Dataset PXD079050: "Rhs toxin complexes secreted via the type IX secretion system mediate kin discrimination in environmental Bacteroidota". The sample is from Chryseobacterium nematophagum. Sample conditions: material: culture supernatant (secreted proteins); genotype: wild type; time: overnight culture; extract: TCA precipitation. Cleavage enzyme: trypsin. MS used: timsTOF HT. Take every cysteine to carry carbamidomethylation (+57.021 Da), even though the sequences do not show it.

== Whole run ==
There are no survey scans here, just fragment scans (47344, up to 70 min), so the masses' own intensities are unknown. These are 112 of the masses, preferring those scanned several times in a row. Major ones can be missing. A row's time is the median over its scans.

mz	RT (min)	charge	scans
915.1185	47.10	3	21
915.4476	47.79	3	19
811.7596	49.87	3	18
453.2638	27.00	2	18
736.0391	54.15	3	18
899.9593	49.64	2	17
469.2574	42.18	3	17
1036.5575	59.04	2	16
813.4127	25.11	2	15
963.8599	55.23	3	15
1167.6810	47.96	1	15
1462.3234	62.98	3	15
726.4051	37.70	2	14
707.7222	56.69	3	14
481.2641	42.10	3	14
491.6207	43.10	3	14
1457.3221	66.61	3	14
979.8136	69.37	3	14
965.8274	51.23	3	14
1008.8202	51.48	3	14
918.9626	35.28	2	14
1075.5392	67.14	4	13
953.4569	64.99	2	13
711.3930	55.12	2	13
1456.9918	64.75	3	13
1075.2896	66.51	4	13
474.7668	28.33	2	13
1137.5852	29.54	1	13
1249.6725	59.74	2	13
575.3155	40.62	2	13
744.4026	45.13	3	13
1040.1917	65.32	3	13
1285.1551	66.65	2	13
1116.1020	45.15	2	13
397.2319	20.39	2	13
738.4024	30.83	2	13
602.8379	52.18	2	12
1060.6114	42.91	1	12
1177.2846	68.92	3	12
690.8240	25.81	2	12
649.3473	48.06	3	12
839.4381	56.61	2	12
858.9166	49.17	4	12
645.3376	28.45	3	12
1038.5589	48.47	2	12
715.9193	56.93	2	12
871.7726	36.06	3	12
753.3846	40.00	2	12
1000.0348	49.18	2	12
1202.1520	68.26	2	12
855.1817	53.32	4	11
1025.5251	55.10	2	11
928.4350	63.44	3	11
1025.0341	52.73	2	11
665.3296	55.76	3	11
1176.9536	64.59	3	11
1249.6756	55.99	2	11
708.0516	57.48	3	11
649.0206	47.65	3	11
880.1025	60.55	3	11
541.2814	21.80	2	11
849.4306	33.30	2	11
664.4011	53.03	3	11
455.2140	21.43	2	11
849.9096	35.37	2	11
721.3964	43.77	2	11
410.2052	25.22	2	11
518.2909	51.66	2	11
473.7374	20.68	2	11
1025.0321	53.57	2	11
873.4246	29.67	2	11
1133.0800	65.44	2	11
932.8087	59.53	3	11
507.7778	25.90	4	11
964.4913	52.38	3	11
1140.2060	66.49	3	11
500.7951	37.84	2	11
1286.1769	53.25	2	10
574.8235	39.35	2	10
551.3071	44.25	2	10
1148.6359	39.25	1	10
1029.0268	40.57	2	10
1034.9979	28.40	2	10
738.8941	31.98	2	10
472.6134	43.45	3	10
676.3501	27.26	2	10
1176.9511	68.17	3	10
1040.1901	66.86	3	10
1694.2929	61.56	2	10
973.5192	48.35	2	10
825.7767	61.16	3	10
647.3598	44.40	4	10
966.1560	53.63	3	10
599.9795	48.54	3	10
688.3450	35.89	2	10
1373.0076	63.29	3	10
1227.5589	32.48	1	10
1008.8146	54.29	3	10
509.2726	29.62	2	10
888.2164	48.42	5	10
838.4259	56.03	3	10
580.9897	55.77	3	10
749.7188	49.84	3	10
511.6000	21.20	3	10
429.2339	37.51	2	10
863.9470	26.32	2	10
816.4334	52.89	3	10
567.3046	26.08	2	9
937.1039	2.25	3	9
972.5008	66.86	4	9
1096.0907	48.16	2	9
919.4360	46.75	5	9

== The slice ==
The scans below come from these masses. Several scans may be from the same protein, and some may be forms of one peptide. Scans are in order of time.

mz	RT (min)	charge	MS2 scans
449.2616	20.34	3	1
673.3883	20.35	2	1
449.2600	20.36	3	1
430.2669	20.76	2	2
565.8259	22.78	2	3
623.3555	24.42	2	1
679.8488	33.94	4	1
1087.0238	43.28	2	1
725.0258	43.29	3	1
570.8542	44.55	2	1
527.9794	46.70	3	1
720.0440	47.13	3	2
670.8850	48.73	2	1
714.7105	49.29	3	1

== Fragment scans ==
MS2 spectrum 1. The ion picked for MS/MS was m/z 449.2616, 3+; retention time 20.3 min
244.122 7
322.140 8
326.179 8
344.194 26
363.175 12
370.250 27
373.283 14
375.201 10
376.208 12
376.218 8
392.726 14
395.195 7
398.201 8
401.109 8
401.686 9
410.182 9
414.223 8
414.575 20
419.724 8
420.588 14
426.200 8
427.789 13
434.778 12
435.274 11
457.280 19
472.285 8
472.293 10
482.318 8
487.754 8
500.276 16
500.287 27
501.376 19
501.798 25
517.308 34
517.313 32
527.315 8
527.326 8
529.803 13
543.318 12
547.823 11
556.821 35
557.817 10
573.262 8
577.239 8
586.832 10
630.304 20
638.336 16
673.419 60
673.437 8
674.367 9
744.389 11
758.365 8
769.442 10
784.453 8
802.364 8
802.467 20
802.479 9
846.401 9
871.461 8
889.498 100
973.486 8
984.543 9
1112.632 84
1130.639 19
Peptide: SKQLSEGDKILK
Match confidence: 99%
Source protein: Tail-specific protease (D1632_02190, A0A3M7LF46)
Fragment assignments: {"y_3": 373.283, "y_4": 501.376, "y_6": 673.419, "y_7": 802.467, "y_8": 889.498, "y_9 2+": 501.798, "y_10": 1130.639, "b_3": 344.194, "b_4": 457.280, "b_9": 973.486, "y_7-H2O": 784.453, "y_7-H2O 2+": 392.726, "y_10-H2O": 1112.632, "y_10-H2O 2+": 556.821, "b_3-H2O": 326.179}

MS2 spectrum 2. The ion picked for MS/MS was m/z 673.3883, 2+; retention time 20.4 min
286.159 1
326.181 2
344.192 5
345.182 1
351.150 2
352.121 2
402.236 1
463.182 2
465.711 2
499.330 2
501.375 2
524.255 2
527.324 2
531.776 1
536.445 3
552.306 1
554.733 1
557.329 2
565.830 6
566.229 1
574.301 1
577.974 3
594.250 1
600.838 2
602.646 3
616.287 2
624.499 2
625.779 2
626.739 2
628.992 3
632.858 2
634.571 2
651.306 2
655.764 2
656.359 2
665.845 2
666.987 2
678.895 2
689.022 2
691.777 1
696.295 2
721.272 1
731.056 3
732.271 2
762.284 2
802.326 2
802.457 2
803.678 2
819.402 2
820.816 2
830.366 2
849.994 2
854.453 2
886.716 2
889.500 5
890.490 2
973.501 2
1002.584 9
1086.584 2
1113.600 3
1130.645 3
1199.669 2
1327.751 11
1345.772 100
The same neutral mass as scan 1, at another charge and at about the same time. Recurring here: scan 1's b_3, b_9, y_4, y_7, y_8 and y_10.
Peptide: SKQLSEGDKILK
Match confidence: 99%
Source protein: Tail-specific protease (D1632_02190, A0A3M7LF46)
Fragment assignments: {"y_4": 501.375, "y_7": 802.457, "y_8": 889.500, "y_9": 1002.584, "y_10": 1130.645, "y_10 2+": 565.830, "b_3": 344.192, "b_9": 973.501, "b_10": 1086.584, "b_11": 1199.669, "y_10-NH3": 1113.600, "b_3-H2O": 326.181, "precursor": 1345.772}

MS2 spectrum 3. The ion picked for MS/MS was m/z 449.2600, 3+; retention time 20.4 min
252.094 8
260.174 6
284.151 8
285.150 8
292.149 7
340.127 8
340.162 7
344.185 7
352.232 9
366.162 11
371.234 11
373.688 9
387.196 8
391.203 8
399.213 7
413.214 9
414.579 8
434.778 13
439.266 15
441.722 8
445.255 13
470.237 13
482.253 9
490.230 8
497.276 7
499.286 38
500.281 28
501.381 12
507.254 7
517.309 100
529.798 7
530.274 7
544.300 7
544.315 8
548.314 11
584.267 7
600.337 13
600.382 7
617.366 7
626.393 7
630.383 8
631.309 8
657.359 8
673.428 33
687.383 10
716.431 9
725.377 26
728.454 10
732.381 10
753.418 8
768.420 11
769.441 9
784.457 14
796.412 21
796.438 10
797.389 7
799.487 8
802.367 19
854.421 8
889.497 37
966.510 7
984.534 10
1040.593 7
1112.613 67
The same precursor as scan 1 and at about the same time. Recurring here: that scan's y_4, y_6 and y_8.
Peptide: SKQLSEGDKILK
Match confidence: 90%
Source protein: Tail-specific protease (D1632_02190, A0A3M7LF46)
Fragment assignments: {"y_4": 501.381, "y_6": 673.428, "y_8": 889.497, "y_8 2+": 445.255, "b_5": 544.315, "b_11 2+": 600.337, "y_7-H2O": 784.457, "y_10-H2O": 1112.613, "b_4-H2O": 439.266}

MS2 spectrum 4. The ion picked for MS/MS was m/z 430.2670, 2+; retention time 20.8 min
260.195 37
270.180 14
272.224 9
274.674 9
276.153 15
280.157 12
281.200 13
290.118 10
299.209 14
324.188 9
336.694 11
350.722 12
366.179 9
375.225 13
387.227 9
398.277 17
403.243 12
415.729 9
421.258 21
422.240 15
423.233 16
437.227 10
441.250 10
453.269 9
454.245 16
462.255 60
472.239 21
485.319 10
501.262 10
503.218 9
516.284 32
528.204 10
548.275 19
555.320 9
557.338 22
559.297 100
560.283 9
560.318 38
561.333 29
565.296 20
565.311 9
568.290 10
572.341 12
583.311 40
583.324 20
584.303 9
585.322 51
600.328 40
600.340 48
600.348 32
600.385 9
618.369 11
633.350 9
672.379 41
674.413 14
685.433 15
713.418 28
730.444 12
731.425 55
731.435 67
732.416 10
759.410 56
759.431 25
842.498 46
Peptide: KGIVSDIK
Match confidence: 99%
Source protein: Tail-specific protease (D1632_02190, A0A3M7LF46)
Fragment assignments: {"y_2": 260.195, "y_3": 375.225, "y_4": 462.255, "y_5": 561.333, "y_6": 674.413, "y_7": 731.425, "b_3": 299.209, "b_4": 398.277, "b_6": 600.340, "b_7": 713.418, "b_3-H2O": 281.200, "b_6-NH3": 583.311, "a_6": 572.341, "precursor-H2O 2+": 421.258, "GIV internal": 270.180}

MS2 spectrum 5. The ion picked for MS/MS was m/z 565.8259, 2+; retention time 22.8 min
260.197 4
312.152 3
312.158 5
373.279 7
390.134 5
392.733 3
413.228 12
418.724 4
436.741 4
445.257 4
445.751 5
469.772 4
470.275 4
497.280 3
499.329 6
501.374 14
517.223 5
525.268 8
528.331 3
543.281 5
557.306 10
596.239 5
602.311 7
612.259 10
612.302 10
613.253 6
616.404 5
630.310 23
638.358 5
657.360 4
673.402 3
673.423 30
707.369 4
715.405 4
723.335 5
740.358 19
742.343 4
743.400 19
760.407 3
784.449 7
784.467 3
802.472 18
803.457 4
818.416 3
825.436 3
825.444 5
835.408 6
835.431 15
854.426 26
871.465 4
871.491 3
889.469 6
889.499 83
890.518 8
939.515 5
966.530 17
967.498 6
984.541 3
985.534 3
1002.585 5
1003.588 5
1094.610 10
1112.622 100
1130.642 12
Compared with scan 3, the neutral mass is about 215.12 Da lighter. The peaks in common include that scan's y_4, y_6, y_8 and y_8 2+.
Peptide: QLSEGDKILK
Match confidence: 99%
Source protein: Tail-specific protease (D1632_02190, A0A3M7LF46)
Fragment assignments: {"y_2": 260.197, "y_3": 373.279, "y_4": 501.374, "y_5": 616.404, "y_6": 673.423, "y_7": 802.472, "y_8": 889.499, "y_8 2+": 445.257, "y_9": 1002.585, "b_8": 871.465, "b_9": 984.541, "y_7-H2O": 784.449, "y_7-H2O 2+": 392.733, "y_8-H2O": 871.491, "y_8-NH3 2+": 436.741, "b_3-NH3": 312.158, "b_6-H2O": 612.259, "b_6-NH3": 613.253, "b_7-H2O": 740.358, "b_8-NH3": 854.426, "b_9-H2O": 966.530, "b_9-NH3": 967.498, "precursor-NH3 2+": 557.306, "precursor": 1130.642, "y_9 13C": 1003.588}

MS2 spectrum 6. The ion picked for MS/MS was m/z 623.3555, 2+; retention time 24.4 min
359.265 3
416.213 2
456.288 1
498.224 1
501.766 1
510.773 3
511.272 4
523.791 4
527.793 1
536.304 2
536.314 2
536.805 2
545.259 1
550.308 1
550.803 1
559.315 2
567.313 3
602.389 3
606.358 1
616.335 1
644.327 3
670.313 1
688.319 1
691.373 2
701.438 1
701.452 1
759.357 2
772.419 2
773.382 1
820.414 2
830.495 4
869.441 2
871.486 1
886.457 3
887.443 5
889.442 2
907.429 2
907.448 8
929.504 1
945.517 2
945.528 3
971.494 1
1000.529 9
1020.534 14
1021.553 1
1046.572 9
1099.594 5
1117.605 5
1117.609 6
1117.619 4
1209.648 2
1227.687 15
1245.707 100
Peptide: KATDEVKDLVK
Match confidence: 99%
Source protein: Tail-specific protease (D1632_02190, A0A3M7LF46)
Fragment assignments: {"y_3": 359.265, "y_5": 602.389, "y_6": 701.452, "y_7": 830.495, "y_8": 945.528, "y_9": 1046.572, "y_9 2+": 523.791, "y_10": 1117.609, "y_10 2+": 559.315, "b_4": 416.213, "b_5": 545.259, "b_6": 644.327, "b_7": 772.419, "b_8": 887.443, "b_9": 1000.529, "b_10": 1099.594, "b_10 2+": 550.308, "y_4-H2O": 456.288, "y_10-NH3 2+": 550.803, "b_8-H2O": 869.441, "precursor": 1245.707}
Apparently also in the isolation window: LILSETRDATK [z=2] - y_6 691.373, y_7 820.414, y_8 907.448, y_9 1020.534

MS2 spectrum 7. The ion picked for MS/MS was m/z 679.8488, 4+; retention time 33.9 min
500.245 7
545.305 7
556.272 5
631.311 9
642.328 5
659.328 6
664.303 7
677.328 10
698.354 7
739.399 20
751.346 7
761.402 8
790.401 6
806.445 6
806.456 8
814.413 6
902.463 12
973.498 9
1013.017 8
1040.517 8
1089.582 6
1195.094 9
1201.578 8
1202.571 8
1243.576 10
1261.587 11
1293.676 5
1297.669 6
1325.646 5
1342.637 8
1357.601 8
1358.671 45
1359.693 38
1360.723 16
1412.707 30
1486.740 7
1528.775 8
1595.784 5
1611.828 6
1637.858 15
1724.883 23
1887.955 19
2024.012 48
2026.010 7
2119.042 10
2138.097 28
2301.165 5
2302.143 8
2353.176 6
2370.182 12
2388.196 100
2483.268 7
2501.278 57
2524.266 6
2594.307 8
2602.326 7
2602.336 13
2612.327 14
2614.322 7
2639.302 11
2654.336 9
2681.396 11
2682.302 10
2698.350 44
Peptide: NTLSYLHYSPKPINDAYSKDVYK
Match confidence: 99%
Source protein: Tail-specific protease (D1632_02190, A0A3M7LF46)
Fragment assignments: {"y_6": 739.399, "y_7": 902.463, "y_8": 973.498, "y_10": 1202.571, "y_12": 1412.707, "y_14": 1637.858, "y_15": 1724.883, "y_16": 1887.955, "y_17 2+": 1013.017, "y_18": 2138.097, "y_19": 2301.165, "y_20": 2388.196, "y_21": 2501.278, "y_22": 2602.326, "y_20-H2O": 2370.182, "y_21-H2O": 2483.268, "b_14-NH3": 1611.828, "b_21-H2O 2+": 1195.094}

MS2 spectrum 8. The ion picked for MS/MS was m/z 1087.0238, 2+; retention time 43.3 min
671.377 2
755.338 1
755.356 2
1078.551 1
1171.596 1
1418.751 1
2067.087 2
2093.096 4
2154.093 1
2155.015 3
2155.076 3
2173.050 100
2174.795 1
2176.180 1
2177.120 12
Peptide: HETKLDDYLNTGDLTFYK
Match confidence: 60%
Source protein: Tail-specific protease (D1632_02190, A0A3M7LF46), if the peptide is right
Fragment assignments: {"y_5": 671.377, "y_10": 1171.596, "precursor": 2173.050}

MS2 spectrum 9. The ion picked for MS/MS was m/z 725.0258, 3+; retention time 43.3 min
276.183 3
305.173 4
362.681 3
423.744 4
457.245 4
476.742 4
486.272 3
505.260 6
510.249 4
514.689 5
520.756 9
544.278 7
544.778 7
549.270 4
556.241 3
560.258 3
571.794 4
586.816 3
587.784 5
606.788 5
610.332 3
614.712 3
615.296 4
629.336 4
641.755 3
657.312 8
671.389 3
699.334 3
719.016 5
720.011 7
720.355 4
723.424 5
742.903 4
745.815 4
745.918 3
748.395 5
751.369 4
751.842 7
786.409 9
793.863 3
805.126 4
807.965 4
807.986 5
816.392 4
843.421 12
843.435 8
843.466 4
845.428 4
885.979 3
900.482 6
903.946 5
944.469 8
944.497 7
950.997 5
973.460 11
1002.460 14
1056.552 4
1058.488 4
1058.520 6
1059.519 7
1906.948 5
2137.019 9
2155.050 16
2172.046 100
Peptide: HETKLDDYLNTGDLTFYK
Match confidence: 99%
Source protein: Tail-specific protease (D1632_02190, A0A3M7LF46)
Fragment assignments: {"y_3": 457.245, "y_5": 671.389, "y_6": 786.409, "y_7": 843.421, "y_8": 944.469, "y_9": 1058.520, "y_16": 1906.948, "b_5 2+": 305.173, "b_6 2+": 362.681, "b_8": 1002.460, "b_10 2+": 615.296, "b_13 2+": 751.842, "y_9-H2O 2+": 520.756, "b_9-H2O 2+": 549.270, "b_10-NH3 2+": 606.788, "b_11-NH3 2+": 657.312, "precursor-H2O 3+": 719.016, "y_9 13C": 1059.519}

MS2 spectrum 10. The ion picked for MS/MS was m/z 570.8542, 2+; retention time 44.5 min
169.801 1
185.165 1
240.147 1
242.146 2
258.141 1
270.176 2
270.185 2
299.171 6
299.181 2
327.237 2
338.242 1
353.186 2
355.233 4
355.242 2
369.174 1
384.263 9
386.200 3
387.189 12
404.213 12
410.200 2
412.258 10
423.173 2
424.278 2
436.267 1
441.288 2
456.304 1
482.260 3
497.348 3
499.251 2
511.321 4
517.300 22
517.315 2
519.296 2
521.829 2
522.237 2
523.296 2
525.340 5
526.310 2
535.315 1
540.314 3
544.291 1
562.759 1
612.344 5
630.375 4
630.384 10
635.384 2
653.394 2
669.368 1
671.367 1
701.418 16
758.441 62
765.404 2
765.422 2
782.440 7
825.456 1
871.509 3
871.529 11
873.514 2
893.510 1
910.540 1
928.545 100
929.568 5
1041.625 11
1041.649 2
Peptide: VIGIGAIIQEK
Match confidence: 99%
Source protein: Tail-specific protease (D1632_02190, A0A3M7LF46)
Fragment assignments: {"y_3": 404.213, "y_4": 517.300, "y_5": 630.384, "y_6": 701.418, "y_7": 758.441, "y_8": 871.529, "y_8 2+": 436.267, "y_9": 928.545, "y_10": 1041.625, "b_3": 270.185, "b_6": 511.321, "y_2-H2O": 258.141, "y_3-H2O": 386.200, "y_3-NH3": 387.189, "y_9-H2O": 910.540, "a_2": 185.165, "GIGA internal": 299.171, "IIQ internal": 355.233}

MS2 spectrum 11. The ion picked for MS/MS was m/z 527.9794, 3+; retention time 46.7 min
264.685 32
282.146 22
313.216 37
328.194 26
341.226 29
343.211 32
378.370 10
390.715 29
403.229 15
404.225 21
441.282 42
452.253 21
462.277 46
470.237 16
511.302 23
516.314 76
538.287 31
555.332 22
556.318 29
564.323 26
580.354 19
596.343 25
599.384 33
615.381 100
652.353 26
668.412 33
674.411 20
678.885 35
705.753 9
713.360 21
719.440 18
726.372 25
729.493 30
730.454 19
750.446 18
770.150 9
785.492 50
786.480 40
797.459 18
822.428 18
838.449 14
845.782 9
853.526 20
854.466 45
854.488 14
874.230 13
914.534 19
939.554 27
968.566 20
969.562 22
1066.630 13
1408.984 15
Peptide: LKAQNIEGIVLDLR
Match confidence: 99%
Source protein: Tail-specific protease (D1632_02190, A0A3M7LF46)
Fragment assignments: {"y_3": 403.229, "y_4": 516.314, "y_5": 615.381, "y_7": 785.492, "y_8": 914.534, "b_4": 441.282, "b_5": 555.332, "b_6": 668.412, "b_7": 797.459, "b_8": 854.466, "b_10": 1066.630, "b_7-NH3 2+": 390.715}

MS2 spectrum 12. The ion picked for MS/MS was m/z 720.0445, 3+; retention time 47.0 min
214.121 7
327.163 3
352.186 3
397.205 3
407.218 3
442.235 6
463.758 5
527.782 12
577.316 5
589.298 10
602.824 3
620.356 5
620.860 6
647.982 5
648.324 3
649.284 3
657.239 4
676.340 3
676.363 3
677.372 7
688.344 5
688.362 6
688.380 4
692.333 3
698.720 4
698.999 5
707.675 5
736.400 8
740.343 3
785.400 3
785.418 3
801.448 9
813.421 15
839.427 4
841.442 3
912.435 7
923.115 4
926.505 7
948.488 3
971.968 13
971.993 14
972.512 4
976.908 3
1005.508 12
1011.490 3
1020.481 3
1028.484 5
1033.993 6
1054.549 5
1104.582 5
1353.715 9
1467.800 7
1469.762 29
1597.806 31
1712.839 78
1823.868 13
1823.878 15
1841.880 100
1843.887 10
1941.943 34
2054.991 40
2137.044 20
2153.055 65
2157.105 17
Peptide: SKPKDDAVNVVGM(ox)LVDEAVR
Match confidence: 90%
Source protein: Tail-specific protease (D1632_02190, A0A3M7LF46)
Fragment assignments: {"y_5": 589.298, "y_6": 688.362, "y_7": 801.448, "y_8": 948.488, "y_9": 1005.508, "y_10": 1104.582, "y_18 2+": 971.993, "b_8": 841.442, "b_10": 1054.549, "b_10 2+": 527.782, "b_11 2+": 577.316, "b_15 2+": 785.418, "y_14-H2O": 1469.762, "b_6-H2O 2+": 327.163}

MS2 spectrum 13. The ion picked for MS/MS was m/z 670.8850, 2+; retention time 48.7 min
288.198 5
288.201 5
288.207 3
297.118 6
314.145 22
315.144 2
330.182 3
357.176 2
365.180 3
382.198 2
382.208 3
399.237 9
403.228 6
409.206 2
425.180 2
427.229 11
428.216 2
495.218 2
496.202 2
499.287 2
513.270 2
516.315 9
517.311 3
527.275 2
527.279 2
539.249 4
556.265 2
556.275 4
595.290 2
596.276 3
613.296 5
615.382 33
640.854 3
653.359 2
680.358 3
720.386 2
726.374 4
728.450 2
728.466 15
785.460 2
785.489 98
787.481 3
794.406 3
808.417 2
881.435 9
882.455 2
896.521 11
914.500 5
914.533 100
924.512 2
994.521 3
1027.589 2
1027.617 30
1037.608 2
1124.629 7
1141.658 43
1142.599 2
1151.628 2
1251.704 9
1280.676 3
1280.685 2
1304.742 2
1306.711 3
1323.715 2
Relative to scan 11, the neutral mass is about 241.16 Da lighter. Recurring here: scan 11's y_3, y_4, y_5, y_7 and y_8. Moved by the same mass: that scan's b_8 to 613.296 (b_6 here).
Peptide: AQNIEGIVLDLR
Match confidence: 99%
Source protein: Tail-specific protease (D1632_02190, A0A3M7LF46)
Fragment assignments: {"y_2": 288.201, "y_3": 403.228, "y_4": 516.315, "y_5": 615.382, "y_6": 728.466, "y_7": 785.489, "y_8": 914.533, "y_9": 1027.617, "y_10": 1141.658, "b_3": 314.145, "b_4": 427.229, "b_5": 556.275, "b_6": 613.296, "b_7": 726.374, "y_4-NH3": 499.287, "y_8-H2O": 896.521, "y_10-NH3": 1124.629, "y_11-H2O": 1251.704, "b_3-NH3": 297.118, "b_5-NH3": 539.249, "b_6-H2O": 595.290, "b_6-NH3": 596.276, "b_8-NH3": 808.417, "a_4": 399.237, "NIE internal": 357.176}

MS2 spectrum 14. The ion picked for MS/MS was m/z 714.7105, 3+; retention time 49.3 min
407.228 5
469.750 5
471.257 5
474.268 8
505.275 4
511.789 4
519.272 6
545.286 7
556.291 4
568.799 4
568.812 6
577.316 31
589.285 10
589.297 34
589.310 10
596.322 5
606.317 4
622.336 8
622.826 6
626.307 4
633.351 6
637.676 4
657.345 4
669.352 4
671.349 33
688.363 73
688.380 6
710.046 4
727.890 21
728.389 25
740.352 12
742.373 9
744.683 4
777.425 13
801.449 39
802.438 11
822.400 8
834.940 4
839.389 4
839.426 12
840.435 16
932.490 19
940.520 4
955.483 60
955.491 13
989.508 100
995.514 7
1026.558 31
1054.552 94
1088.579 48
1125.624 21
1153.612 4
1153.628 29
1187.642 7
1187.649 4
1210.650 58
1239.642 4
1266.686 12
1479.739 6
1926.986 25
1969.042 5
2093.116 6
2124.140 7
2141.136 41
Against scan 12, this peptide measures about 16.00 Da lighter. Recurring here: that scan's b_10, b_11 2+, y_5, y_6 and y_7. Shifted by that mass, divided by the ion's charge: that scan's b_15 2+ to 777.425, y_8 to 932.490, y_9 to 989.508, y_10 to 1088.579.
Peptide: SKPKDDAVNVVGMLVDEAVR
Match confidence: 99%
Source protein: Tail-specific protease (D1632_02190, A0A3M7LF46)
Fragment assignments: {"y_4": 474.268, "y_5": 589.297, "y_6": 688.363, "y_7": 801.449, "y_8": 932.490, "y_9": 989.508, "y_10": 1088.579, "y_11": 1187.642, "y_18": 1926.986, "b_6": 671.349, "b_7": 742.373, "b_9": 955.483, "b_10": 1054.552, "b_11": 1153.628, "b_11 2+": 577.316, "b_12": 1210.650, "b_14 2+": 727.890, "b_15 2+": 777.425, "b_16 2+": 834.940, "y_18-NH3 2+": 955.491, "b_10-NH3 2+": 519.272, "b_11-NH3 2+": 568.799, "a_10": 1026.558, "a_11": 1125.624, "b_14 2+ 13C": 728.389}

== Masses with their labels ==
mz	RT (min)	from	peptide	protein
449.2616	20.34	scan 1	SKQLSEGDKILK	Tail-specific protease (A0A3M7LF46)
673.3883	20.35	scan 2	SKQLSEGDKILK	Tail-specific protease (A0A3M7LF46)
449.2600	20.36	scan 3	SKQLSEGDKILK	Tail-specific protease (A0A3M7LF46)
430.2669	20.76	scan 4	KGIVSDIK	Tail-specific protease (A0A3M7LF46)
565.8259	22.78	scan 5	QLSEGDKILK	Tail-specific protease (A0A3M7LF46)
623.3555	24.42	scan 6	KATDEVKDLVK	Tail-specific protease (A0A3M7LF46)
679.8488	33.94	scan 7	NTLSYLHYSPKPINDAYSKDVYK	Tail-specific protease (A0A3M7LF46)
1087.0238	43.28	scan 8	HETKLDDYLNTGDLTFYK (uncertain)	Tail-specific protease (A0A3M7LF46), if the peptide is right
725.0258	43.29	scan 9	HETKLDDYLNTGDLTFYK	Tail-specific protease (A0A3M7LF46)
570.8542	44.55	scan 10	VIGIGAIIQEK	Tail-specific protease (A0A3M7LF46)
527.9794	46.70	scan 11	LKAQNIEGIVLDLR	Tail-specific protease (A0A3M7LF46)
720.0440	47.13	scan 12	SKPKDDAVNVVGM(ox)LVDEAVR	Tail-specific protease (A0A3M7LF46)
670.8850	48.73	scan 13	AQNIEGIVLDLR	Tail-specific protease (A0A3M7LF46)
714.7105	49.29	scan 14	SKPKDDAVNVVGMLVDEAVR	Tail-specific protease (A0A3M7LF46)

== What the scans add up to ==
- Scans 1, 2, 3, 4, 5, 6, 7, 9, 10, 11, 12, 13 and 14: 10 peptides of Tail-specific protease (D1632_02190, A0A3M7LF46). These scans cover residues 42-64, 88-105, 209-219, 268-278, 296-307, 310-329, 411-424 and 549-556 of its 709 residues. Scan 8 may belong here too.